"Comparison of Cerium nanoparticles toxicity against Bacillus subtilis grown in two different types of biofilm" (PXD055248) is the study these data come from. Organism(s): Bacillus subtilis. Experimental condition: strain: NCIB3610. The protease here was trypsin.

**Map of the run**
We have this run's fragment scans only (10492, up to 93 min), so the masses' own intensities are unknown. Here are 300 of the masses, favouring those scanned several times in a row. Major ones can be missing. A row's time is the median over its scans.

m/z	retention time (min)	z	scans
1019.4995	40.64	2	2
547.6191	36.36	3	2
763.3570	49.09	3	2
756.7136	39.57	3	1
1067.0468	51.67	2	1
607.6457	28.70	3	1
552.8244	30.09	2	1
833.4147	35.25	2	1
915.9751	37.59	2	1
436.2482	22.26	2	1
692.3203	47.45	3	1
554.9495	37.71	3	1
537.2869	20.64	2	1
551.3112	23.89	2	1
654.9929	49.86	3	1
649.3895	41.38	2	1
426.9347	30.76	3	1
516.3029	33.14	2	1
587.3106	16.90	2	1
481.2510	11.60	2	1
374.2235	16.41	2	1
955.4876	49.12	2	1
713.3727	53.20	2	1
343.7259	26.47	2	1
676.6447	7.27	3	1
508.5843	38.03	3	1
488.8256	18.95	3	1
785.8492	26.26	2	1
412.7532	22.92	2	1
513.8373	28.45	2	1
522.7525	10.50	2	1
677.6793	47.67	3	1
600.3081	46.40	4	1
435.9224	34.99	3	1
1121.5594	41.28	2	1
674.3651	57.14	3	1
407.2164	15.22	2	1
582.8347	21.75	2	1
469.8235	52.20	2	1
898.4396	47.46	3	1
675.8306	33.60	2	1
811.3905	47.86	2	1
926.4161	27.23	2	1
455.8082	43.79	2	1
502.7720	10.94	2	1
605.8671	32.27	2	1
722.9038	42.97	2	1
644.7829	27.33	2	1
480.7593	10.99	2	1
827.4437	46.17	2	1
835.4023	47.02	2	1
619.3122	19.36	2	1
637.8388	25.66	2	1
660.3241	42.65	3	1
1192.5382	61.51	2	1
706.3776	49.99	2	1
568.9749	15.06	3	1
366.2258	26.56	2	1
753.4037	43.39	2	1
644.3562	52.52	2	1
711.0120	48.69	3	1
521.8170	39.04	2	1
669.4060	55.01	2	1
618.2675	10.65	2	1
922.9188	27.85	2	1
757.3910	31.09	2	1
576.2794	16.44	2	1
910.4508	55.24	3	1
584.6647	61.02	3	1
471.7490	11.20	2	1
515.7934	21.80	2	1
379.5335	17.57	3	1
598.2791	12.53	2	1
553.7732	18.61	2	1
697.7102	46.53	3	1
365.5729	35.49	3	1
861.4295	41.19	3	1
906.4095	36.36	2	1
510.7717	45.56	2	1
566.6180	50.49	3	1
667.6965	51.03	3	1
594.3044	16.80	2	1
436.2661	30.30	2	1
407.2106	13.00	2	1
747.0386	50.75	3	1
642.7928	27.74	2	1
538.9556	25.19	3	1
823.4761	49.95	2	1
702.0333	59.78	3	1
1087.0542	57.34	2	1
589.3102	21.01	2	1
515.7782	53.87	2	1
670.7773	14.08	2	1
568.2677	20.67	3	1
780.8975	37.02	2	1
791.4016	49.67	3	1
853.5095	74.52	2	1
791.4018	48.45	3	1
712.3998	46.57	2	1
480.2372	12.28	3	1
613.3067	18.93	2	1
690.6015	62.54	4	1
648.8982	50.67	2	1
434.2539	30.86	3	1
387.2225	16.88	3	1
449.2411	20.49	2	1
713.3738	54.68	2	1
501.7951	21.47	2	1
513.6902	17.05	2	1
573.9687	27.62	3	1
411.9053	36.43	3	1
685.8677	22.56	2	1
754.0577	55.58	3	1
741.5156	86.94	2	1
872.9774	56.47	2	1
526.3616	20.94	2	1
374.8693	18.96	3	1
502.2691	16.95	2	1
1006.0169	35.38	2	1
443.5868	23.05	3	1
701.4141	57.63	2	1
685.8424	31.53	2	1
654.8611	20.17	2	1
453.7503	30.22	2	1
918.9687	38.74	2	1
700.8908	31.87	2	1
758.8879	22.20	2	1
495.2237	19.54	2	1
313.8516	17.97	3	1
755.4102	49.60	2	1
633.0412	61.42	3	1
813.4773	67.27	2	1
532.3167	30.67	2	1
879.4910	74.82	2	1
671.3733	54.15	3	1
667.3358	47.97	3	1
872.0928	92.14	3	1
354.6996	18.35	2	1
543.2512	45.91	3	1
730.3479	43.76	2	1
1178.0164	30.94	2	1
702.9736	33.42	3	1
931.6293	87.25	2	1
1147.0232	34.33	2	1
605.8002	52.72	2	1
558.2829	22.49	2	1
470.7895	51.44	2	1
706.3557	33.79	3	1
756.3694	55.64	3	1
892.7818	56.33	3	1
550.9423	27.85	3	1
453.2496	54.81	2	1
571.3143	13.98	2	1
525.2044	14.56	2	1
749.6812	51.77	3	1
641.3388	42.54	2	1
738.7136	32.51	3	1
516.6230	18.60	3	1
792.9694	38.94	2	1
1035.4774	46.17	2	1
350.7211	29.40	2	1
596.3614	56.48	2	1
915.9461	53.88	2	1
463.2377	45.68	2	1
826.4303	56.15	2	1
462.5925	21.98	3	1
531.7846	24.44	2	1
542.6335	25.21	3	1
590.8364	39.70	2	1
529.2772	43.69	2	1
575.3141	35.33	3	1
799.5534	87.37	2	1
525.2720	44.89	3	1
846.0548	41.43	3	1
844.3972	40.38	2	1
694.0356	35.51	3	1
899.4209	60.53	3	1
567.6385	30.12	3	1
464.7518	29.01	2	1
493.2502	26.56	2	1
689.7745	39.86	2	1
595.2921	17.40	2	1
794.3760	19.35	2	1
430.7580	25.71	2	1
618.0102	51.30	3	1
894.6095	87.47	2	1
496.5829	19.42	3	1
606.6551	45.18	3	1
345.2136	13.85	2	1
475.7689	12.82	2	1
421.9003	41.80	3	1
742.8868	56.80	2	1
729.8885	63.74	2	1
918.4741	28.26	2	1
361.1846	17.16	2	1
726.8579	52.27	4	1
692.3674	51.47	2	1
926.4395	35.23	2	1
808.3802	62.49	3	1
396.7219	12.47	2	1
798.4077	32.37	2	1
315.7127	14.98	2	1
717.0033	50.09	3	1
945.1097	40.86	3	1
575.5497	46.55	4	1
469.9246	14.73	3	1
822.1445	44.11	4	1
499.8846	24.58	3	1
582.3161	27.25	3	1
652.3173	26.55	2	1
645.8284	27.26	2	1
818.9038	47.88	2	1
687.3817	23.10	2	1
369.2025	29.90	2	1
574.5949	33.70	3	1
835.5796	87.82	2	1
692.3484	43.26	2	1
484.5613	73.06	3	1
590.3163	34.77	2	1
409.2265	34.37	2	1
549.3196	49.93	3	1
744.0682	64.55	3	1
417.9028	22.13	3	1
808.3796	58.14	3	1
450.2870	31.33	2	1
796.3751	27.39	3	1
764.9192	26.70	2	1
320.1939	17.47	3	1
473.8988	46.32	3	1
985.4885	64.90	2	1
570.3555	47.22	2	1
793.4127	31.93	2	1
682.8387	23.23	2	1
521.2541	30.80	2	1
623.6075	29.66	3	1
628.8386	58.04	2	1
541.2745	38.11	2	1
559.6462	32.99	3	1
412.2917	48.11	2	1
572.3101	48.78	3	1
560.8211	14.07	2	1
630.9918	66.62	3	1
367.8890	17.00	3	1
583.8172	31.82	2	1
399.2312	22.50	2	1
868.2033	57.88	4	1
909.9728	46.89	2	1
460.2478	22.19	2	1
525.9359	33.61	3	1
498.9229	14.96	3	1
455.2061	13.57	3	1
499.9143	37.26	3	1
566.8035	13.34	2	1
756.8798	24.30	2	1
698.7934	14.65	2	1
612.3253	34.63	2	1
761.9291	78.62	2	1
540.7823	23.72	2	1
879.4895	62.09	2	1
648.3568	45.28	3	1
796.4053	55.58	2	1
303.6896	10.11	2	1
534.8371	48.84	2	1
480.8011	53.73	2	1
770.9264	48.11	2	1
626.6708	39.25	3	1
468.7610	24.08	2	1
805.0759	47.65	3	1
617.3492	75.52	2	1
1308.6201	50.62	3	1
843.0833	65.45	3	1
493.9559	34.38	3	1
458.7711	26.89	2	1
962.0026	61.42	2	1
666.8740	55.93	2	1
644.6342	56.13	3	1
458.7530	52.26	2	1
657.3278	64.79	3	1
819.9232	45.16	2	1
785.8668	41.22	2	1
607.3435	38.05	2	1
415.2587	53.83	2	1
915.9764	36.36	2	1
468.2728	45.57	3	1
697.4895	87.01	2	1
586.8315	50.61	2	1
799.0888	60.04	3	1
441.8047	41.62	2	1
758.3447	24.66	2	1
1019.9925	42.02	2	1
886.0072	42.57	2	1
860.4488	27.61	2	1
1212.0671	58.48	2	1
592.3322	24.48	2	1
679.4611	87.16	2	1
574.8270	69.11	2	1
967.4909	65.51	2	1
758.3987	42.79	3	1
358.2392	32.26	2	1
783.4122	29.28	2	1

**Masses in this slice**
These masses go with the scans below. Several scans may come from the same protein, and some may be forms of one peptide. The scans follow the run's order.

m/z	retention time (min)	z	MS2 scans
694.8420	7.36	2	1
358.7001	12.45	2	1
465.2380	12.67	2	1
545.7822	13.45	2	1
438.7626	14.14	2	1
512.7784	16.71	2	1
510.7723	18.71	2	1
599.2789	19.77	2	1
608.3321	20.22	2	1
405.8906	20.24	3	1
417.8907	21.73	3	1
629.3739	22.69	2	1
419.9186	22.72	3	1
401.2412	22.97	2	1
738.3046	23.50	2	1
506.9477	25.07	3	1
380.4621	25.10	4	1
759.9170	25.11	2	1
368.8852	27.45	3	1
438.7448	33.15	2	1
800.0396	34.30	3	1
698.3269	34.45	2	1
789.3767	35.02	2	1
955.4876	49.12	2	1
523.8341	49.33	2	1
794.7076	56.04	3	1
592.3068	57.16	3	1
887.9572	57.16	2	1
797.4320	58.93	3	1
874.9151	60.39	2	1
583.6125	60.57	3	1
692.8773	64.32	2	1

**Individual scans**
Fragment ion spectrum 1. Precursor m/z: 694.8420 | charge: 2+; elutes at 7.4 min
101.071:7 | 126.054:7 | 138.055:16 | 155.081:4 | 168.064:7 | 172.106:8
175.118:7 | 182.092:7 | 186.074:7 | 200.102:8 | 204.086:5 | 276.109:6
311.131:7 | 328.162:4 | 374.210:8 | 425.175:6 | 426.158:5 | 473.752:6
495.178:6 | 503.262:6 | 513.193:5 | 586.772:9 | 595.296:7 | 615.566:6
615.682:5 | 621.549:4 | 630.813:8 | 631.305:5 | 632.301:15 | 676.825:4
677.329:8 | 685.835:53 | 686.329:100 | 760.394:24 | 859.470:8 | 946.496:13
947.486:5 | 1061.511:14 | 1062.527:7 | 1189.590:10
Peak annotations: y1 +R = 175.118, y3 +AQ = 374.210, y4 +E = 503.262, y5 +E = 632.301, y6 +K = 760.394, y7 +V = 859.470, y8 +S = 946.496, y8²⁺ = 473.752, y9 +D = 1061.511, y10 +Q = 1189.590, y10²⁺ = 595.296, y11²⁺ +A = 630.813, b2 +QA = 200.102, b3 +Q = 328.162, y10-NH3²⁺ = 586.772, b2-H2O = 182.092, b3-NH3 = 311.131, b4-H2O = 425.175, b4-NH3 = 426.158, b5-NH3 = 513.193, a1 = 101.071, a2 = 172.106, p-H2O²⁺ = 685.835, p-NH3²⁺ = 686.329
What it could be: {"QAQDSVKEEAQR": "near certain"}
Source protein: Small ribosomal subunit protein uS2 (rpsB, P21464)

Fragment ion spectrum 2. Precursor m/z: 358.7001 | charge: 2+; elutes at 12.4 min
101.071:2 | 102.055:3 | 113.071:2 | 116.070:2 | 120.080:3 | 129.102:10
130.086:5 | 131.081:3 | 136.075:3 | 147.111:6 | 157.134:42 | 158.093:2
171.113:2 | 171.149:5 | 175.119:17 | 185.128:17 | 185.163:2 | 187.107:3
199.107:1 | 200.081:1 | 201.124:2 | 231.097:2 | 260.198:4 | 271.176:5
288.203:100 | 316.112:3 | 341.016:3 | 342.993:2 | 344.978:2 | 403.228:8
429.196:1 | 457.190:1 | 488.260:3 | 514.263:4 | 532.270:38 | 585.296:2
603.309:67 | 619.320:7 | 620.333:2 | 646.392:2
Peak annotations: y1 +K = 147.111, y5 = 532.270, y6 +A = 603.309, b2 +LA = 185.128, y1-H2O = 129.102, y1-NH3 = 130.086, y2-NH3 = 201.124, y5-H2O = 514.263, y6-H2O = 585.296, a2 = 157.134, a3 = 271.176, immonium E = 102.055
What it could be: {"LANAEAK": "very likely"}
Source protein: Sensor histidine kinase MalK (malK, O05250)

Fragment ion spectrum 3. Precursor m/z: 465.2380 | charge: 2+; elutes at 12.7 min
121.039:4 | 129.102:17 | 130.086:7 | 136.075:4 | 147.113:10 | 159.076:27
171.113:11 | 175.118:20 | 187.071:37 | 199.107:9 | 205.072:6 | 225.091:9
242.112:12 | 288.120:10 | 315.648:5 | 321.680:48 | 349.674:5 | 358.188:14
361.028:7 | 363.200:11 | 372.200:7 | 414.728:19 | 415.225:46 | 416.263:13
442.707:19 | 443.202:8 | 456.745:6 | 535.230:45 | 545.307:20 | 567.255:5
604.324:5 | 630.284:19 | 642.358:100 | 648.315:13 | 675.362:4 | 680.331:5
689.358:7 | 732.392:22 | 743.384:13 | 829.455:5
Peak annotations: y1 +R = 175.118, y3 +QL = 416.263, y4 +E = 545.307, y5 +P = 642.358, y5²⁺ = 321.680, y6²⁺ +T = 372.200, b2 +DA = 187.071, b3 +T = 288.120, y6-H2O²⁺ = 363.200, a2 = 159.076, int TP-CO = 171.113, int TP = 199.107
What it could be: {"DATPEQLR": "near certain"}
Source protein: Protein CotJC (cotJC, Q45538)

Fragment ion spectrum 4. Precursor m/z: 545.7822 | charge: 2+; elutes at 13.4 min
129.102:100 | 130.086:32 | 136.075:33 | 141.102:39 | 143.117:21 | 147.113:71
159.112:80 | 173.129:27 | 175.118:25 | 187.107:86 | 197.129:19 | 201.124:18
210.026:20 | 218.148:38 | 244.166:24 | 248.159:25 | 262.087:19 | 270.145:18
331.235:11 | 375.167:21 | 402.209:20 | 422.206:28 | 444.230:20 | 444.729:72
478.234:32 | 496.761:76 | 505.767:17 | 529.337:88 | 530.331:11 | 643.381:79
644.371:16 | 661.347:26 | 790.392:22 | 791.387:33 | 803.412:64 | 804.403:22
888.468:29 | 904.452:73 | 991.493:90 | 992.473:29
Peak annotations: y1 +K = 147.113, y2 +A = 218.148, y3 +L = 331.235, y5 +PT = 529.337, y6 +N = 643.381, y7 +C[Carbamidomethyl] = 803.412, y7²⁺ = 402.209, y8 +T = 904.452, y9 +S = 991.493, b2 +VS = 187.107, y1-H2O = 129.102, y1-NH3 = 130.086, y2-NH3 = 201.124, b3-H2O = 270.145, a2 = 159.112, int TC[Carbamidomethyl] = 262.087
What it could be: {"VSTC[Carbamidomethyl]NPTLAK": "near certain"}
Source protein: Protein CotJC (cotJC, Q45538)

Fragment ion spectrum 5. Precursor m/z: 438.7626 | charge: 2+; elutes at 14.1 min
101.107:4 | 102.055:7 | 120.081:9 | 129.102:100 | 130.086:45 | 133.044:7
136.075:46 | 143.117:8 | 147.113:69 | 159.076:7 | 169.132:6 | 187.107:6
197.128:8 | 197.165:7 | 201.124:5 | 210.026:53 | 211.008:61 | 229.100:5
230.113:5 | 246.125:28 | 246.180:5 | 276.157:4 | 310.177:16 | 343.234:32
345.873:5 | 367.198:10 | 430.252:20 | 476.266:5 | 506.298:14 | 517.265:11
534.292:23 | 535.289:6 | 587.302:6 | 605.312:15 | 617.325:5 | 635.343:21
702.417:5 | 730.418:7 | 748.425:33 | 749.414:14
Peak annotations: y1 +K = 147.113, y2 +V = 246.180, y3 +P = 343.234, y4 +Y = 506.298, y5 +Q[Deamidated] = 635.343, y6 +L = 748.425, b4 = 534.292, b6 +PV = 730.418, y1-H2O = 129.102, y1-NH3 = 130.086, b4-NH3 = 517.265, a1 = 101.107, a6 = 702.417, p-NH3²⁺ = 430.252, int PV-CO = 169.132, int PV = 197.128, immonium Y = 136.075
What it could be: {"KLQ[Deamidated]YPVK": "near certain"}
Source protein: Protein CotJC (cotJC, Q45538)

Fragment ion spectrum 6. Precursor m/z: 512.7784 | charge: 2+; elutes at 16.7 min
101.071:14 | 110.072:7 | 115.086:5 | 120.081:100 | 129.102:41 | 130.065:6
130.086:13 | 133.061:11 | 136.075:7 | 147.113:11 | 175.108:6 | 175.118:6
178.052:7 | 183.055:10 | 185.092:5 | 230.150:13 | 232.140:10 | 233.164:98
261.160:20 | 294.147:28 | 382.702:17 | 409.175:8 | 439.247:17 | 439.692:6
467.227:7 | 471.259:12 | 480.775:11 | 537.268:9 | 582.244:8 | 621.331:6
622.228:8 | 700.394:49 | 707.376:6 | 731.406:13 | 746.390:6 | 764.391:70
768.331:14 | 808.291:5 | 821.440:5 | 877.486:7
Peak annotations: y1 +K = 147.113, y2 +M[Oxidation] = 294.147, y3 +D = 409.175, y4 +K = 537.268, y6 +GI = 707.376, y7 +G = 764.391, y7²⁺ = 382.702, y8 +L = 877.486, y8²⁺ = 439.247, b2 +FL = 261.160, b7 = 731.406, y1-H2O = 129.102, y1-NH3 = 130.086, y2-CH4SO = 230.150, y7-H2O = 746.390, a2 = 233.164, immonium F = 120.081
What it could be: {"FLGGIKDM[Oxidation]K": "near certain"}
Source protein: Small ribosomal subunit protein uS2 (rpsB, P21464)

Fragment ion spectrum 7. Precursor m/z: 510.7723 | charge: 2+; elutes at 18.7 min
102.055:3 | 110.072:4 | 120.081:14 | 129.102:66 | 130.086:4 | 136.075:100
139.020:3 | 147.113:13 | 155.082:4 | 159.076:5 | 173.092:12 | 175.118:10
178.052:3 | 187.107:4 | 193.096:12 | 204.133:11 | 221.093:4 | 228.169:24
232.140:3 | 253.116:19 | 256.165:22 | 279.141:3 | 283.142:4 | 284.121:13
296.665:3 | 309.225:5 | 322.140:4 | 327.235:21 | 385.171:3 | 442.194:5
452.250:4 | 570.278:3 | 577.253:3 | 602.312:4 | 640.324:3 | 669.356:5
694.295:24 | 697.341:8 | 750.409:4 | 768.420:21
Peak annotations: nothing assigned
What it could be: no reliable match

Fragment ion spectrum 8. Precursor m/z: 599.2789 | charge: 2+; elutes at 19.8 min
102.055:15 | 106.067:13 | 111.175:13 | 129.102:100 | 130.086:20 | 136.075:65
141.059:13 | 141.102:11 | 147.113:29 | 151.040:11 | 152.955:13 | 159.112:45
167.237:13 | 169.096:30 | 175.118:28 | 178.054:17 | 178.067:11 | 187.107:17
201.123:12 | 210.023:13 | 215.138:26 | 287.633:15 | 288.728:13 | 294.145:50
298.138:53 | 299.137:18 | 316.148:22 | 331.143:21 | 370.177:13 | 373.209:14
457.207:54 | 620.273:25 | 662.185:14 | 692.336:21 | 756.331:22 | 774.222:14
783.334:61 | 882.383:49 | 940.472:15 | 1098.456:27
Peak annotations: y1 +K = 147.113, y2 +M[Oxidation] = 294.145, y3 +Y = 457.207, y4 +Y = 620.273, y5 +Y = 783.334, b2 +VS = 187.107, b3 +E = 316.148, y1-H2O = 129.102, y1-NH3 = 130.086, b2-H2O = 169.096, b3-H2O = 298.138, a2 = 159.112, immonium E = 102.055, immonium Y = 136.075
What it could be: {"VSEVYYYM[Oxidation]K": "near certain"}
Source protein: Tetratricopeptide repeat protein (P5633_17835, A0AAX3RIB2)

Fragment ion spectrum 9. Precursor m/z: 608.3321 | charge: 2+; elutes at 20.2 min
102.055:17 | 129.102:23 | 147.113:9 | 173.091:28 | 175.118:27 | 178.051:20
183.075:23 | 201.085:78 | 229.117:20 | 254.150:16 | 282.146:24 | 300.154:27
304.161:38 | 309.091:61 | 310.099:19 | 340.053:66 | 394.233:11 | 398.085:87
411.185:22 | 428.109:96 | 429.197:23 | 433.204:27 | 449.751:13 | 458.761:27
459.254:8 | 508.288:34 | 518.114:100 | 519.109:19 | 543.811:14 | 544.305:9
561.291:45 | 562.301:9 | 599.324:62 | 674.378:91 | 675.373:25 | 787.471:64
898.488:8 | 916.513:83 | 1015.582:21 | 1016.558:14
Peak annotations: y1 +R = 175.118, y2 +E = 304.161, y3 +E = 433.204, y4 +K = 561.291, y5 +L = 674.378, y6 +I = 787.471, y6²⁺ = 394.233, y7 +E = 916.513, y7²⁺ = 458.761, y8 +V = 1015.582, y8²⁺ = 508.288, y9²⁺ +A = 543.811, b2 +EA = 201.085, b3 +V = 300.154, b4 +E = 429.197, y7-H2O = 898.488, y7-H2O²⁺ = 449.751, b2-H2O = 183.075, b3-H2O = 282.146, b4-H2O = 411.185, a1 = 102.055, a2 = 173.091, p-H2O²⁺ = 599.324, int VE = 229.117
What it could be: {"EAVEILKEER": "near certain"}
Source protein: Protein CotJC (cotJC, Q45538)

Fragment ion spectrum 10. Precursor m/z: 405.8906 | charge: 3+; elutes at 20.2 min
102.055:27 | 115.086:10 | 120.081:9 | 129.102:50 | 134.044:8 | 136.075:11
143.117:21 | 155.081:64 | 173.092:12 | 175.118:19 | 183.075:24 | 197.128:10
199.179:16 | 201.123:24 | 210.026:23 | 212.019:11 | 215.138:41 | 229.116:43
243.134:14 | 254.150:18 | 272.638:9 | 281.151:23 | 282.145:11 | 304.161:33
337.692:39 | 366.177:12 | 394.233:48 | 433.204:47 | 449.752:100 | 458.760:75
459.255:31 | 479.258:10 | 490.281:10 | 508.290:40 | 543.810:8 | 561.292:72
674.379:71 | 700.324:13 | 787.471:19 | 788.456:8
Same neutral mass as scan 9, at another charge and at about the same time. The peaks in common include scan 9's y3, y4, y5, y6, y6²⁺, y7²⁺, y8²⁺ and y9²⁺.
Peak annotations: y1 +R = 175.118, y2 +E = 304.161, y3 +E = 433.204, y4 +K = 561.292, y4²⁺ = 281.151, y5 +L = 674.379, y5²⁺ = 337.692, y6 +I = 787.471, y6²⁺ = 394.233, y7²⁺ +E = 458.760, y8²⁺ +V = 508.290, y9²⁺ +A = 543.810, y4-NH3²⁺ = 272.638, y7-H2O²⁺ = 449.752, b2-H2O = 183.075, b3-H2O = 282.145, a1 = 102.055, a2 = 173.092, int VE-CO = 201.123, int EI-CO = 215.138, int VE = 229.116, int EI = 243.134
What it could be: {"EAVEILKEER": "near certain"}
Source protein: Protein CotJC (cotJC, Q45538)

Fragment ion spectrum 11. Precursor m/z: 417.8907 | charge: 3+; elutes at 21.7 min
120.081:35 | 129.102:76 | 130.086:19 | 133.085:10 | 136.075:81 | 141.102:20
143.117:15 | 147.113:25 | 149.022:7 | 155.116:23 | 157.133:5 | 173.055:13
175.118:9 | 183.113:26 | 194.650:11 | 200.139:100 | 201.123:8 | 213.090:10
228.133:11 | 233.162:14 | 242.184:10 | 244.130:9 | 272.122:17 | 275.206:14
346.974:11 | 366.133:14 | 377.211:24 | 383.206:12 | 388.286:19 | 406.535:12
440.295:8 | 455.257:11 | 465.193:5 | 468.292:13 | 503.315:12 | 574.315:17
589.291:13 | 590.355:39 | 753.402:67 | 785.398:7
Peak annotations: y1 +K = 147.113, y2 +K = 275.206, y3 +L = 388.286, y3²⁺ = 194.650, y4 +D = 503.315, y5 +S = 590.355, y6 +Y = 753.402, y6²⁺ = 377.211, y8²⁺ +GV = 455.257, b2 +NI = 228.133, y1-H2O = 129.102, y1-NH3 = 130.086, a2 = 200.139, int DG = 173.055, int LK = 242.184, int DGV = 272.122, int VYSD = 465.193, immonium Y = 136.075
What it could be: {"NIDGVYSDLKK": "near certain"}
Source protein: Tetratricopeptide repeat protein (P5633_17835, A0AAX3RIB2)

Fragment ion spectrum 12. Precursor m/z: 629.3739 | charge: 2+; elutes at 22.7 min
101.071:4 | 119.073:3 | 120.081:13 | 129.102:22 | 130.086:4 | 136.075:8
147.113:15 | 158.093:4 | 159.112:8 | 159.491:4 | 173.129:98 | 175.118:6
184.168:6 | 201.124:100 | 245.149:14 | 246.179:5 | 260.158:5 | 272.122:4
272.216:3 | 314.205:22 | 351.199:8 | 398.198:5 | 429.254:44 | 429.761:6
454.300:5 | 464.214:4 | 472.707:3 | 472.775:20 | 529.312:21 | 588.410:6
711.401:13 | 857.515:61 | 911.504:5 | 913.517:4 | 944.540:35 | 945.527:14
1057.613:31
Peak annotations: y1 +K = 147.113, y2 +V = 246.179, y5 +KIT = 588.410, y8 +PGD = 857.515, y8²⁺ = 429.254, y9 +S = 944.540, y9²⁺ = 472.775, y10 +L = 1057.613, y10²⁺ = 529.312, b2 +TV = 201.124, b3 +L = 314.205, b9 = 911.504, y1-H2O = 129.102, y1-NH3 = 130.086, a2 = 173.129
What it could be: {"TVLSPGDKITVK": "near certain"}
Source protein: Endonuclease YhcR (yhcR, P54602)

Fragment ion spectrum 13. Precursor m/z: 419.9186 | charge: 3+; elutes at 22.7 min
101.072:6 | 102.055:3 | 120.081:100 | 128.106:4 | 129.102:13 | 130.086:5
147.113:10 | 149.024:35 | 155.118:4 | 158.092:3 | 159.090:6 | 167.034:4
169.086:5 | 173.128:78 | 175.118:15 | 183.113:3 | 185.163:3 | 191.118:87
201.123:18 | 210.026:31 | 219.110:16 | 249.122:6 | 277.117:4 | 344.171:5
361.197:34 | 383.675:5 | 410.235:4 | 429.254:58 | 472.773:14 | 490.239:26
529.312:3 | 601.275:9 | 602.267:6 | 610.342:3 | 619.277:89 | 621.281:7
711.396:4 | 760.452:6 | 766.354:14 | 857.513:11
Same neutral mass as scan 12, at another charge and at about the same time. Recurring here: scan 12's b2, y1, y8, y8²⁺, y9²⁺ and y10²⁺.
Peak annotations: y1 +K = 147.113, y7 = 760.452, y8 +P = 857.513, y8²⁺ = 429.254, y9²⁺ +S = 472.773, y10²⁺ +L = 529.312, b2 +TV = 201.123, y1-H2O = 129.102, y1-NH3 = 130.086, b2-H2O = 183.113, a2 = 173.128
What it could be: {"TVLSPGDKITVK": "very likely"}
Source protein: Endonuclease YhcR (yhcR, P54602)

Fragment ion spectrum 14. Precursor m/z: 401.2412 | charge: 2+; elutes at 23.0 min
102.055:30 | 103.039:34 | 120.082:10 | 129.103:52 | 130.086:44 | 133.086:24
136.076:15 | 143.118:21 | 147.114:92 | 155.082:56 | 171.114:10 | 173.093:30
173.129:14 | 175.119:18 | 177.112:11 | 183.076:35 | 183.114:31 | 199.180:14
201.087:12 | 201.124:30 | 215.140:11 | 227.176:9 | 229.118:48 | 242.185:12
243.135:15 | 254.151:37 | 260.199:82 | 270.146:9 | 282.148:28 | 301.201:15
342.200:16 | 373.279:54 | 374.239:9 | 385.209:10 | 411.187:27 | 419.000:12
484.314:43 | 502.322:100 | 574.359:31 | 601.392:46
Against scan 9, this peptide measures about 414.18 Da lighter. Recurring here: scan 9's b2. Shifted by that mass: that scan's y4 to 147.114 (y1 here), y5 to 260.199 (y2 here), y6 to 373.279 (y3 here), y7 to 502.322 (y4 here), y8 to 601.392 (y5 here).
Peak annotations: y1 +K = 147.114, y2 +L = 260.199, y3 +I = 373.279, y4 +E = 502.322, y5 +V = 601.392, y5²⁺ = 301.201, b2 +EA = 201.087, y1-H2O = 129.103, y1-NH3 = 130.086, y2-H2O = 242.185, y4-H2O = 484.314, b2-H2O = 183.076, b3-H2O = 282.148, b4-H2O = 411.187, a1 = 102.055, a2 = 173.093, int AV-CO = 143.118, int AV = 171.114, int IL-CO = 199.180, int VE-CO = 201.124, int EI-CO = 215.140, int IL = 227.176, int VE = 229.118, int EI = 243.135, int VEI = 342.200
What it could be: {"EAVEILK": "near certain"}
Source protein: Protein CotJC (cotJC, Q45538)

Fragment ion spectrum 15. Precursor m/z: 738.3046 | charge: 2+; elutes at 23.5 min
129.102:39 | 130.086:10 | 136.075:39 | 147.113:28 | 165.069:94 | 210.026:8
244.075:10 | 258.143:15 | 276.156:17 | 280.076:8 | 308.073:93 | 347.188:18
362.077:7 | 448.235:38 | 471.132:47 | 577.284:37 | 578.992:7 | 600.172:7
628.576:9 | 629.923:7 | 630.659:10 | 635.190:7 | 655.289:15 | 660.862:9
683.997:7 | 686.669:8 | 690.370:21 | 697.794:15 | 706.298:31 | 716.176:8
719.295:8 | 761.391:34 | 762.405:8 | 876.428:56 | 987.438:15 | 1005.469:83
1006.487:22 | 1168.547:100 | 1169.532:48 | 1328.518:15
Peak annotations: y1 +K = 147.113, y2 +E = 276.156, y3 +A = 347.188, y4 +T = 448.235, y5 +E = 577.284, y6 +L = 690.370, y7 +A = 761.391, y8 +D = 876.428, y9 +E = 1005.469, y10 +Y = 1168.547, b2 +M[Oxidation]C[Carbamidomethyl] = 308.073, b3 +Y = 471.132, b4 +E = 600.172, y1-H2O = 129.102, y1-NH3 = 130.086, y2-H2O = 258.143, b2-CH4SO = 244.075, a2 = 280.076, immonium Y = 136.075
What it could be: {"M[Oxidation]C[Carbamidomethyl]YEDALETAEK": "near certain"}
Source protein: Tetratricopeptide repeat protein (P5633_17835, A0AAX3RIB2)

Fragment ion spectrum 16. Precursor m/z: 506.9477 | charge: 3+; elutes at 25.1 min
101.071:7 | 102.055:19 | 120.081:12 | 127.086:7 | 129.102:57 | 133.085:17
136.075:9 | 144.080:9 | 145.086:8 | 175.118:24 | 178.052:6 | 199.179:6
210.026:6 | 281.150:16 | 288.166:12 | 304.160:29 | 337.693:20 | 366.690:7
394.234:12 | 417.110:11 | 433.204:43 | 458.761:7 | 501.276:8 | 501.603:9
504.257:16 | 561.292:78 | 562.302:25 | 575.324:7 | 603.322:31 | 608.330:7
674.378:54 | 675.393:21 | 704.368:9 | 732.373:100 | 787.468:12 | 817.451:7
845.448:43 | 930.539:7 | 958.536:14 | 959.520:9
Against scan 10, this peptide measures about 303.17 Da heavier. The peaks in common include that scan's y3, y4, y4²⁺, y5, y5²⁺, y6, y6²⁺ and y7²⁺.
Peak annotations: y1 +R = 175.118, y2 +E = 304.160, y3 +E = 433.204, y4 +K = 561.292, y4²⁺ = 281.150, y5 +L = 674.378, y5²⁺ = 337.693, y6 +I = 787.468, y6²⁺ = 394.234, y7²⁺ +E = 458.761, b4 = 504.257, b5 +V = 603.322, b6 +E = 732.373, b6²⁺ = 366.690, b7 +I = 845.448, b8 +L = 958.536, b10²⁺ +KE = 608.330, b2-NH3²⁺ = 144.080, a5 = 575.324, a6 = 704.368, a7 = 817.451, a8 = 930.539, p-NH3³⁺ = 501.276, immonium E = 102.055, immonium F = 120.081
What it could be: {"FREAVEILKEER": "near certain"}
Source protein: Protein CotJC (cotJC, Q45538)

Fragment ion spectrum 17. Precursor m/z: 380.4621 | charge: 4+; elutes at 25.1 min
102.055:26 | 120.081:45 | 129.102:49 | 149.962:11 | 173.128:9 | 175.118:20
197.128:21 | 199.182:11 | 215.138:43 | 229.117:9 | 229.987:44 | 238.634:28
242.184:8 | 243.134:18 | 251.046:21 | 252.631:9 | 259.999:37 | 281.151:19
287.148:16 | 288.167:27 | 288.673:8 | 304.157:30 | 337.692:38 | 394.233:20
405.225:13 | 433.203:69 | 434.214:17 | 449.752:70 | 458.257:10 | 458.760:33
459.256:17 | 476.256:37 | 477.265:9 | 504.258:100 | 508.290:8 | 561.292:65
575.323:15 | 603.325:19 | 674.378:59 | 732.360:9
The same neutral mass as scan 16, at another charge and at about the same time. The peaks in common include scan 16's y2, y3, y4, y4²⁺, y5, y5²⁺, y6²⁺ and y7²⁺.
Peak annotations: y1 +R = 175.118, y2 +E = 304.157, y3 +E = 433.203, y4 +K = 561.292, y4²⁺ = 281.151, y5 +L = 674.378, y5²⁺ = 337.692, y6²⁺ +I = 394.233, y7²⁺ +E = 458.760, y8²⁺ +V = 508.290, b4 = 504.258, b4²⁺ = 252.631, b5 +V = 603.325, b6 +E = 732.360, y7-H2O²⁺ = 449.752, b2-NH3 = 287.148, a3 = 405.225, a4 = 476.256, a5 = 575.323, int EI-CO = 215.138, int VE = 229.117, int LK = 242.184, int EI = 243.134, immonium E = 102.055, immonium F = 120.081
What it could be: {"FREAVEILKEER": "near certain"}
Source protein: Protein CotJC (cotJC, Q45538)

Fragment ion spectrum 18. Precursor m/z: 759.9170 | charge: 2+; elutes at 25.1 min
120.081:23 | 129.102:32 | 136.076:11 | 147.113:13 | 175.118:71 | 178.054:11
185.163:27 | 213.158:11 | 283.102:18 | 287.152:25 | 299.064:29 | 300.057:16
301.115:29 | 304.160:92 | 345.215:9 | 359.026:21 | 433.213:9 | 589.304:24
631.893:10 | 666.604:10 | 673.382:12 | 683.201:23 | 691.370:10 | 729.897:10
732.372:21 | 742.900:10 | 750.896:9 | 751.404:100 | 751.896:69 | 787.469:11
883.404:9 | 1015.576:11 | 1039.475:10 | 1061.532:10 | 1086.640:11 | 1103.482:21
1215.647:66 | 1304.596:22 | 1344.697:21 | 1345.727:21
Same neutral mass as scan 17, in a different charge state and at about the same time. Shared peaks include that scan's b6, y1 and y2.
Peak annotations: y1 +R = 175.118, y2 +E = 304.160, y6 = 787.469, y8 +VE = 1015.576, y10 +EA = 1215.647, b3 +FRE = 433.213, b6 +AVE = 732.372, b9 +ILK = 1086.640, b11 +EE = 1344.697, b2-NH3 = 287.152, p-NH3²⁺ = 751.404, immonium F = 120.081
What it could be: {"FREAVEILKEER": "near certain"}
Source protein: Protein CotJC (cotJC, Q45538)

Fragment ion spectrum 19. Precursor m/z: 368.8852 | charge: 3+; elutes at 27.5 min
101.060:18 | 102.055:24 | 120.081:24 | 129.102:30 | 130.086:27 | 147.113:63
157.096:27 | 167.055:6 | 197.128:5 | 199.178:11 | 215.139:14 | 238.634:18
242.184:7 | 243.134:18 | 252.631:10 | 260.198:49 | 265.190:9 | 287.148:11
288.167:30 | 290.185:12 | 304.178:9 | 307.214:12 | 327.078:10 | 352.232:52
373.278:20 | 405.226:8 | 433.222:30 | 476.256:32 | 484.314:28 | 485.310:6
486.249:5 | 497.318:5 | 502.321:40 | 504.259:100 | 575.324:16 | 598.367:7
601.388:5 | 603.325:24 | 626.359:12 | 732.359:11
Against scan 14, this peptide measures about 303.17 Da heavier. Shared peaks include that scan's y1, y2, y3, y4 and y5. Shifted by that mass: that scan's b2 to 504.259 (b4 here).
Peak annotations: y1 +K = 147.113, y2 +L = 260.198, y3 +I = 373.278, y4 +E = 502.321, y5 +V = 601.388, b2 +FR = 304.178, b3 +E = 433.222, b4 +A = 504.259, b4²⁺ = 252.631, b5 +V = 603.325, b6 +E = 732.359, y1-H2O = 129.102, y1-NH3 = 130.086, y4-H2O = 484.314, b2-NH3 = 287.148, b4-H2O = 486.249, a3 = 405.226, int EI-CO = 215.139, int EI = 243.134, immonium E = 102.055, immonium F = 120.081
What it could be: {"FREAVEILK": "near certain"}
Source protein: Protein CotJC (cotJC, Q45538)

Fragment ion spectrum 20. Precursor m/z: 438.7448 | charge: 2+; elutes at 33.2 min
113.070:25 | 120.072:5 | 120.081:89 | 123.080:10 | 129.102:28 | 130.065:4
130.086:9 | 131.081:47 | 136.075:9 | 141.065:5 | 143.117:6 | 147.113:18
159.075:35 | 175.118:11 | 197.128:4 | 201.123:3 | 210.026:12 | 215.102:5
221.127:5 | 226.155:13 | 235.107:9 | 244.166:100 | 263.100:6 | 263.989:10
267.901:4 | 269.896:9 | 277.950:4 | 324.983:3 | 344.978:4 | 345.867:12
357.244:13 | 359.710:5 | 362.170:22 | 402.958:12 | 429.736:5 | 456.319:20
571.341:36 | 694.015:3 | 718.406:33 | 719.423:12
Peak annotations: y1 +K = 147.113, y2 +P = 244.166, y3 +L = 357.244, y4 +V = 456.319, y5 +D = 571.341, y6 +F = 718.406, y6²⁺ = 359.710, b2 +GT = 159.075, y1-H2O = 129.102, y1-NH3 = 130.086, y2-H2O = 226.155, b2-H2O = 141.065, a2 = 131.081, p-H2O²⁺ = 429.736, int DV = 215.102, int FD-CO = 235.107, int FD = 263.100, int FDV = 362.170, immonium F = 120.081
What it could be: {"GTFDVLPK": "near certain"}
Source protein: Small ribosomal subunit protein uS2 (rpsB, P21464)

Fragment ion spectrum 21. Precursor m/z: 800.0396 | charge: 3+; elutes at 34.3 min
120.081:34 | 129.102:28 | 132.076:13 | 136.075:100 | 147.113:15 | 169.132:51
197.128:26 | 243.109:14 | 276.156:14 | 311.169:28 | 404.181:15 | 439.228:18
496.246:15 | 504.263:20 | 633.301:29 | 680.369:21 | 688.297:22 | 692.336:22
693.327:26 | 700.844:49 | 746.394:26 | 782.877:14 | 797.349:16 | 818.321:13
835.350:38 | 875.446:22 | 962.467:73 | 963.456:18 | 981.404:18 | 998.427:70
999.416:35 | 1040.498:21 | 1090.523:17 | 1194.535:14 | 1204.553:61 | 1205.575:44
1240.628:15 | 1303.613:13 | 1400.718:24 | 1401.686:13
Peak annotations: y1 +K = 147.113, y2 +E = 276.156, y4 +EV = 504.263, y5 +E = 633.301, y6 +I = 746.394, y7 +E = 875.446, y8 +S = 962.467, y9 +Q = 1090.523, y10 +N = 1204.553, y11 +V = 1303.613, y12²⁺ +P = 700.844, b6 = 688.297, b7 +F = 835.350, b8 +Y = 998.427, b10 +PV = 1194.535, y1-H2O = 129.102, y12-NH3²⁺ = 692.336, b7-NH3 = 818.321, b8-NH3 = 981.404, int PV-CO = 169.132, int PV = 197.128, int NQ = 243.109, int PVN = 311.169, int PVNQ = 439.228, immonium F = 120.081, immonium Y = 136.075
What it could be: {"SNKENDFYPVNQSEIEEVEK": "near certain"}
Source protein: Immunity protein YxxD (yxxD, P40737)

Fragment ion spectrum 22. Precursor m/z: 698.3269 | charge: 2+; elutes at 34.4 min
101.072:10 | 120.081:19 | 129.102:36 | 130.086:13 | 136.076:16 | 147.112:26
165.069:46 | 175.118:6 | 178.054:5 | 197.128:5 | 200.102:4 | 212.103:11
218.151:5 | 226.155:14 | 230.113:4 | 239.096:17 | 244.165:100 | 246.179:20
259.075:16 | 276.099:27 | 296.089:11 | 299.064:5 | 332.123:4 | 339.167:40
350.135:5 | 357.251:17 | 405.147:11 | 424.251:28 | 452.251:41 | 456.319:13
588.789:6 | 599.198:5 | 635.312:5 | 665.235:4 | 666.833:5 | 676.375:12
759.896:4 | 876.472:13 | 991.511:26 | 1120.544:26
Compared with scan 20, this peptide measures about 519.16 Da heavier. The peaks in common include that scan's y1, y2, y3 and y4.
Peak annotations: y1 +K = 147.112, y2 +P = 244.165, y3 +L = 357.251, y4 +V = 456.319, y8 = 876.472, y9 +N[Deamidated] = 991.511, y10 +E = 1120.544, b2 +M[Oxidation]Q = 276.099, b3 +E = 405.147, y1-H2O = 129.102, y1-NH3 = 130.086, y2-H2O = 226.155, b2-CH4SO = 212.103, b2-NH3 = 259.075, immonium Q = 101.072, immonium F = 120.081
What it could be: {"M[Oxidation]QEN[Deamidated]GTFDVLPK": "near certain"}
Source protein: Small ribosomal subunit protein uS2 (rpsB, P21464)

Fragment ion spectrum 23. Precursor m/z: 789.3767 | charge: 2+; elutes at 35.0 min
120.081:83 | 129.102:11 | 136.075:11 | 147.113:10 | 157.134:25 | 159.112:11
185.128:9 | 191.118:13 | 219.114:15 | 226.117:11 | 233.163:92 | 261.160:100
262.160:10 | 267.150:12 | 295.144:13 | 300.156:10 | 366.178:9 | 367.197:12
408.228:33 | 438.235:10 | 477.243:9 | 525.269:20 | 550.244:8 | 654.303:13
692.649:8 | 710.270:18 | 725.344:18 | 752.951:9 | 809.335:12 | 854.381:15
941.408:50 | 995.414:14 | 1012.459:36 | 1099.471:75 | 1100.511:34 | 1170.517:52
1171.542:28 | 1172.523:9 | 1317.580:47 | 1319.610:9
Peak annotations: y1 +K = 147.113, y3 +GY = 367.197, y4 +A = 438.235, y5 +S = 525.269, y6 +E = 654.303, y7 +A = 725.344, y8 +E = 854.381, y9 +S = 941.408, y10 +A = 1012.459, y11 +S = 1099.471, y11²⁺ = 550.244, y12 +A = 1170.517, y13 +F = 1317.580, b2 +IF = 261.160, b3 +F = 408.228, y1-H2O = 129.102, y10-NH3 = 995.414, a2 = 233.163, int FA-CO = 191.118, int FA = 219.114, int FF-CO = 267.150, int FF = 295.144, int FFA = 366.178, immonium F = 120.081, immonium Y = 136.075
What it could be: {"IFFASASEAESAGYK": "near certain"}
Source protein: Endonuclease YhcR (yhcR, P54602)

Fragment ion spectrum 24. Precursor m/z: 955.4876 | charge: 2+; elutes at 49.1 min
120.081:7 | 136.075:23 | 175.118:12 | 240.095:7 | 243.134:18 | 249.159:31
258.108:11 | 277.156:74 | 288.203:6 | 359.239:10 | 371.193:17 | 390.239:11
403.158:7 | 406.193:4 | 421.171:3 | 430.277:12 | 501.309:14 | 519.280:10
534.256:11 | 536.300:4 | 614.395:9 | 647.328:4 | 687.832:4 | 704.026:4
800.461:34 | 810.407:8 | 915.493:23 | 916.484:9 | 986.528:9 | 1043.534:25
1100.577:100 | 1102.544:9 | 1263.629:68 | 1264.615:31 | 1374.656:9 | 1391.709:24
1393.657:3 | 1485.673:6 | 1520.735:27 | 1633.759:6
Peak annotations: y1 +R = 175.118, y2 +L = 288.203, y3 +A = 359.239, y4 +A = 430.277, y5 +A = 501.309, y6 +L = 614.395, y8 +GE = 800.461, y9 +D = 915.493, y10 +A = 986.528, y11 +G = 1043.534, y12 +G = 1100.577, y13 +Y = 1263.629, y14 +Q = 1391.709, y15 +E = 1520.735, b2 +YL = 277.156, b3 +I = 390.239, b4 +E = 519.280, b5 +Q = 647.328, b6 +Y = 810.407, y14-NH3 = 1374.656, y14-NH3²⁺ = 687.832, a2 = 249.159, int IE = 243.134, int EQ = 258.108, int IEQ = 371.193, int EQY-H2O = 403.158, int EQY = 421.171, int IEQY = 534.256, immonium Y = 136.075
What it could be: {"YLIEQYGGADGELAAALR": "near certain"}
Source protein: Protein CotJC (cotJC, Q45538)

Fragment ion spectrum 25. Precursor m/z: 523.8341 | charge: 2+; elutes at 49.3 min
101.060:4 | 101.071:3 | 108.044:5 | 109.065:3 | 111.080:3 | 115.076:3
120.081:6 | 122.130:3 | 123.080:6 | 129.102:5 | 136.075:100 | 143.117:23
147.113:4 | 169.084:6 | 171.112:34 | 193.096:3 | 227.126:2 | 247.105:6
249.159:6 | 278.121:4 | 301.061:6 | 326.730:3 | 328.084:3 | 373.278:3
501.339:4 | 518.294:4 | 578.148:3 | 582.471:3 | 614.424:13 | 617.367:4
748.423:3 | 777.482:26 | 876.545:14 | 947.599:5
Peak annotations: y1 +K = 147.113, y3 +LL = 373.278, y4 +Q = 501.339, y5 +L = 614.424, y6 +Y = 777.482, y7 +V = 876.545, y8 +A = 947.599, b2 +VA = 171.112, y1-H2O = 129.102, a2 = 143.117, int YLQL = 518.294, immonium Q = 101.071, immonium Y = 136.075
What it could be: {"VAVYLQLLK": "near certain"}
Source protein: Tetratricopeptide repeat protein (P5633_17835, A0AAX3RIB2)

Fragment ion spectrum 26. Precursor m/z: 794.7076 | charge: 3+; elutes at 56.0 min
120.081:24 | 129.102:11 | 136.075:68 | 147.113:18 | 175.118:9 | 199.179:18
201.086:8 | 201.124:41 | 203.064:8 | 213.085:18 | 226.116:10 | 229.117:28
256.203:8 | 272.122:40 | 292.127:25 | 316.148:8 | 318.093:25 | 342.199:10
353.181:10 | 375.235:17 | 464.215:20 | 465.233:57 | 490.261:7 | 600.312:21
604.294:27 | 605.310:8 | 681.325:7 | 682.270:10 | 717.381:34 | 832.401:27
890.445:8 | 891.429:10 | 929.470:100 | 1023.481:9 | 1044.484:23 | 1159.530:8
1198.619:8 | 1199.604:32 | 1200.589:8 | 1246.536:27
Peak annotations: y1 +R = 175.118, y3 +SL = 375.235, y4 +D = 490.261, y5 +N = 604.294, y6 +L = 717.381, y7 +D = 832.401, y8 +P = 929.470, y8²⁺ = 465.233, y9 +D = 1044.484, y10 +D = 1159.530, y11 +S = 1246.536, b4 = 464.215, b5 +W[Dioxidation] = 682.270, b8 +LID = 1023.481, b7-H2O = 890.445, b7-NH3 = 891.429, int IS = 201.124, int SD = 203.064, int DP = 213.085, int ID = 229.117, int YQ = 292.127, int DIS = 316.148, int SDD = 318.093, int LID = 342.199, immonium Y = 136.075
What it could be: {"ATYQW[Dioxidation]LIDISDDPDLNDSLR": "very likely"}
Source protein: Protein CotJC (cotJC, Q45538)

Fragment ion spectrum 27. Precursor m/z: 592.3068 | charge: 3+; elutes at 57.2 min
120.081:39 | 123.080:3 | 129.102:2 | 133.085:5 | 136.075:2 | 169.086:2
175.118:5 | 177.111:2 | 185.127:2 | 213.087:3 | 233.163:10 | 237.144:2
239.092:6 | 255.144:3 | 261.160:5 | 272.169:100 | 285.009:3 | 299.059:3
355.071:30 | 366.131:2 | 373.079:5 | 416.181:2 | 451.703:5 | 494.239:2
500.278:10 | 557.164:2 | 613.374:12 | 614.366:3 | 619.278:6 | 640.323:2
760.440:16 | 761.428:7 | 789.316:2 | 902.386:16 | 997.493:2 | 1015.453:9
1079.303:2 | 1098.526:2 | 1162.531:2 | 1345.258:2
Peak annotations: y1 +R = 175.118, y2 +P = 272.169, y4 +ID = 500.278, y5 +I = 613.374, y6 +F = 760.440, b5 = 619.278, b7²⁺ +PD = 416.181, b8 +A = 902.386, b8²⁺ = 451.703, b10 +LF = 1162.531, y2-NH3 = 255.144, int AL = 185.127, int PD = 213.087, int LF-CO = 233.163, int LF = 261.160, immonium F = 120.081
What it could be: {"DM[Oxidation]KDLPDALFIIDPR": "near certain"}
Source protein: Small ribosomal subunit protein uS2 (rpsB, P21464)

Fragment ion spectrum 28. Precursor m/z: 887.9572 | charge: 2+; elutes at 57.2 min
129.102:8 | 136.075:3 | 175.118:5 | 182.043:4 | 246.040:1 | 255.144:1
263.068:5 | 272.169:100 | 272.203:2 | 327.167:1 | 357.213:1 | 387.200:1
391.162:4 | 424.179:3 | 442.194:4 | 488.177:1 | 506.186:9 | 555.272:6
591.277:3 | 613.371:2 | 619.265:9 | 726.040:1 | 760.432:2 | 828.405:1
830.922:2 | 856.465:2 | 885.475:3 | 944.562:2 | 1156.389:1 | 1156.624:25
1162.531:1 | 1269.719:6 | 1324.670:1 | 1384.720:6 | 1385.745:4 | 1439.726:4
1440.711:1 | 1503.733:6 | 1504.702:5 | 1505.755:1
Same neutral mass as scan 27, at another charge and at about the same time. Shared peaks include scan 27's b5, b10, y1, y2, y5 and y6.
Peak annotations: y1 +R = 175.118, y2 +P = 272.169, y3 +D = 387.200, y5 +II = 613.371, y6 +F = 760.432, y8 +AL = 944.562, y10 +PD = 1156.624, y11 +L = 1269.719, y12 +D = 1384.720, b2 +DM[Oxidation] = 263.068, b3 +K = 391.162, b4 +D = 506.186, b5 +L = 619.265, b10 = 1162.531, b13 +IID = 1503.733, y2-NH3 = 255.144, b3-CH4SO = 327.167, b4-CH4SO = 442.194, b4-H2O = 488.177, b5-CH4SO = 555.272, b13-CH4SO = 1439.726, a5 = 591.277, int KDL = 357.213
What it could be: {"DM[Oxidation]KDLPDALFIIDPR": "near certain"}
Source protein: Small ribosomal subunit protein uS2 (rpsB, P21464)

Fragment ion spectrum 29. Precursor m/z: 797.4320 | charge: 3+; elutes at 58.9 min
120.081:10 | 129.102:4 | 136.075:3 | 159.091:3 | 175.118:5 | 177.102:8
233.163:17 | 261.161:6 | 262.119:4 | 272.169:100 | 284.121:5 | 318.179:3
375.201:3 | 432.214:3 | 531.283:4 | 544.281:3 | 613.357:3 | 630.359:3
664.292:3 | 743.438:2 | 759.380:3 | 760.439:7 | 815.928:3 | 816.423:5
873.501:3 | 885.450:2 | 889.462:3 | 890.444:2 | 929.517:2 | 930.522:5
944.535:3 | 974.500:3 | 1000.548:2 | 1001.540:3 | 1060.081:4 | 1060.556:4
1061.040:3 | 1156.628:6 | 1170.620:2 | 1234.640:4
Relative to scan 28, the neutral mass is about 615.37 Da heavier. Recurring here: scan 28's y1, y2, y5, y6 and y10. Moved by the same mass: that scan's b5 to 1234.640 (b11 here).
Peak annotations: y1 +R = 175.118, y2 +P = 272.169, y5 +IID = 613.357, y6 +F = 760.439, y7 +L = 873.501, y8 +A = 944.535, y10 +PD = 1156.628, b2 +FL = 261.161, b3 +G = 318.179, b4 +G = 375.201, b11 = 1234.640, b14²⁺ +PDA = 759.380, b15²⁺ +L = 815.928, b16²⁺ +F = 889.462, b19²⁺ +IID = 1060.081, a2 = 233.163, int PDA = 284.121, immonium F = 120.081, b15²⁺ M+1 = 816.423
What it could be: {"FLGGIKDM[Oxidation]KDLPDALFIIDPR": "very likely"}
Source protein: Small ribosomal subunit protein uS2 (rpsB, P21464)

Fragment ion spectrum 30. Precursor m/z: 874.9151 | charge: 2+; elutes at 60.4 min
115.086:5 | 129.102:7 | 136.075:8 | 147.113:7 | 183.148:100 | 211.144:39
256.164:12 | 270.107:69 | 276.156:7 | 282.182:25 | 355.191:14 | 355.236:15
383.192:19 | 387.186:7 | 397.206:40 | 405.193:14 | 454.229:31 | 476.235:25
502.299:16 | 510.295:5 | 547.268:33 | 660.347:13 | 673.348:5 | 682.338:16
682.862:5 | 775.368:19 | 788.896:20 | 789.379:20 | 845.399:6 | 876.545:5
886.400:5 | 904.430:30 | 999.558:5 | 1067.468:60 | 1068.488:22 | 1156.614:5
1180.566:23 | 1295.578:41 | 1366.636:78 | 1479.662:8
Peak annotations: y1 +K = 147.113, y2 +E = 276.156, y3 +E = 405.193, y4 +A = 476.235, y5 +A = 547.268, y6 +I = 660.347, y7 +D = 775.368, y8 +E = 904.430, y9 +Y = 1067.468, y10 +L = 1180.566, y11 +D = 1295.578, y12 +A = 1366.636, y14²⁺ +PI = 788.896, b3 +GDP = 270.107, b4 +I = 383.192, b5 +A = 454.229, b7 +DL = 682.338, b8 +Y = 845.399, y1-H2O = 129.102, y3-H2O = 387.186, y8-H2O = 886.400, int PI-CO = 183.148, int PI = 211.144, int IAA = 256.164, int PIA = 282.182, int DPIA = 397.206, int PIADLY = 673.348, immonium Y = 136.075
What it could be: {"GDPIADLYEDIAAEEK": "near certain"}
Source protein: Protein CotJC (cotJC, Q45538)

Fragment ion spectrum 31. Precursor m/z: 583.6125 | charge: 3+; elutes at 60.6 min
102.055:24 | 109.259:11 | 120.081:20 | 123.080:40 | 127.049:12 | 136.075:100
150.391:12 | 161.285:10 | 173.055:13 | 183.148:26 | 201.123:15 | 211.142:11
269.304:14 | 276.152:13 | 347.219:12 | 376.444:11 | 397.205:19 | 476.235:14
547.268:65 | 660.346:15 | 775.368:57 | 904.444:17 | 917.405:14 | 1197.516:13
The same neutral mass as scan 30, at another charge and at about the same time. Shared peaks include scan 30's y2, y4, y5, y6 and y7.
Peak annotations: y2 +EK = 276.152, y4 +AE = 476.235, y5 +A = 547.268, y6 +I = 660.346, y7 +D = 775.368, b2 +GD = 173.055, int PI-CO = 183.148, int PI = 211.142, int DPIA = 397.205, immonium E = 102.055, immonium Y = 136.075
What it could be: {"GDPIADLYEDIAAEEK": "very likely"}
Source protein: Protein CotJC (cotJC, Q45538)

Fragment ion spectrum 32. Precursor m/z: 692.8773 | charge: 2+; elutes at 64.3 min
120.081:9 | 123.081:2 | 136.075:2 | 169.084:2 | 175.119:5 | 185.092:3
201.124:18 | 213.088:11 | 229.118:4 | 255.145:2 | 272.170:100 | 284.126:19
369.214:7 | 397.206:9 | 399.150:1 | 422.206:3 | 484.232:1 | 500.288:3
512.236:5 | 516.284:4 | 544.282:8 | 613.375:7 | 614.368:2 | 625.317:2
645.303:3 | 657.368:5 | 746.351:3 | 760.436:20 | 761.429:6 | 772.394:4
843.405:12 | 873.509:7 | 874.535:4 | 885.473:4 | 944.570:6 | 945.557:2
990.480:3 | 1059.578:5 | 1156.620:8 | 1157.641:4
Compared with scan 27, this peptide measures about 390.16 Da lighter. The peaks in common include that scan's y1, y2, y4, y5 and y6. Moved by the same mass: scan 27's b5 to 229.118 (b2 here), b8 to 512.236 (b5 here).
Peak annotations: y1 +R = 175.119, y2 +P = 272.170, y4 +ID = 500.288, y5 +I = 613.375, y6 +F = 760.436, y7 +L = 873.509, y8 +A = 944.570, y9 +D = 1059.578, y10 +P = 1156.620, b2 +DL = 229.118, b5 +PDA = 512.236, b6 +L = 625.317, b7 +F = 772.394, b8 +I = 885.473, y2-NH3 = 255.145, a2 = 201.124, int PD-CO = 185.092, int PD = 213.088, int PDA = 284.126, int LPDA = 397.206, immonium F = 120.081
What it could be: {"DLPDALFIIDPR": "near certain"}
Source protein: Small ribosomal subunit protein uS2 (rpsB, P21464)

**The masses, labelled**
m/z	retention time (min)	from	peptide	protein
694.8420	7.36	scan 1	QAQDSVKEEAQR	rpsB
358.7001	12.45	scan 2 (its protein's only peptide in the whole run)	LANAEAK	malK (rests on one peptide)
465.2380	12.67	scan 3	DATPEQLR	cotJC
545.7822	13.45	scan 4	VSTC[Carbamidomethyl]NPTLAK	cotJC
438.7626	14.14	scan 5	KLQ[Deamidated]YPVK	cotJC
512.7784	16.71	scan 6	FLGGIKDM[Oxidation]K	rpsB
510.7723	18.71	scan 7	unknown	-
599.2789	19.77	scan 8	VSEVYYYM[Oxidation]K	Tetratricopeptide repeat protein (A0AAX3RIB2)
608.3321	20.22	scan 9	EAVEILKEER	cotJC
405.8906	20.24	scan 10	EAVEILKEER	cotJC
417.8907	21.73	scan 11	NIDGVYSDLKK	Tetratricopeptide repeat protein (A0AAX3RIB2)
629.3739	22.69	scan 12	TVLSPGDKITVK	yhcR
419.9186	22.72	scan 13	TVLSPGDKITVK	yhcR
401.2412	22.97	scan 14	EAVEILK	cotJC
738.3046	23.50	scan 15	M[Oxidation]C[Carbamidomethyl]YEDALETAEK	Tetratricopeptide repeat protein (A0AAX3RIB2)
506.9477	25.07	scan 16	FREAVEILKEER	cotJC
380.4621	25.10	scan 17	FREAVEILKEER	cotJC
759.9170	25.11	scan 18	FREAVEILKEER	cotJC
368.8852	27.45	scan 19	FREAVEILK	cotJC
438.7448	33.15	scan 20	GTFDVLPK	rpsB
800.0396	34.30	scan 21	SNKENDFYPVNQSEIEEVEK	yxxD
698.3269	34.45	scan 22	M[Oxidation]QEN[Deamidated]GTFDVLPK	rpsB
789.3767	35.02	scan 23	IFFASASEAESAGYK	yhcR
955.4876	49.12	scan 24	YLIEQYGGADGELAAALR	cotJC
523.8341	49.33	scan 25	VAVYLQLLK	Tetratricopeptide repeat protein (A0AAX3RIB2)
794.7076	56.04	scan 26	ATYQW[Dioxidation]LIDISDDPDLNDSLR	cotJC
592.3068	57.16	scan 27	DM[Oxidation]KDLPDALFIIDPR	rpsB
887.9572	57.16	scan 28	DM[Oxidation]KDLPDALFIIDPR	rpsB
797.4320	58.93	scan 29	FLGGIKDM[Oxidation]KDLPDALFIIDPR	rpsB
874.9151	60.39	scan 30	GDPIADLYEDIAAEEK	cotJC
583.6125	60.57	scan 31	GDPIADLYEDIAAEEK	cotJC
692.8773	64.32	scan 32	DLPDALFIIDPR	rpsB

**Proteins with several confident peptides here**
- Scans 1, 6, 20, 22, 27, 28, 29 and 32: 7 peptides of Small ribosomal subunit protein uS2 (rpsB, P21464). These scans cover residues 75-86, 120-131 and 147-167 of its 246 residues.
- Scans 3, 4, 5, 9, 10, 14, 16, 17, 18, 19, 24, 26, 30 and 31: 10 peptides of Protein CotJC (cotJC, Q45538). These scans cover residues 7-41, 81-88, 122-137, 140-159 and 172-183 of its 189 residues.
- Scans 8, 11, 15 and 25: 4 peptides of Tetratricopeptide repeat protein (P5633_17835, A0AAX3RIB2). These scans cover residues 51-59, 76-86, 150-158 and 205-216 of its 387 residues.
- Scans 12, 13 and 23: 2 peptides of Endonuclease YhcR (yhcR, P54602). These scans cover residues 438-449 and 564-578 of its 1217 residues.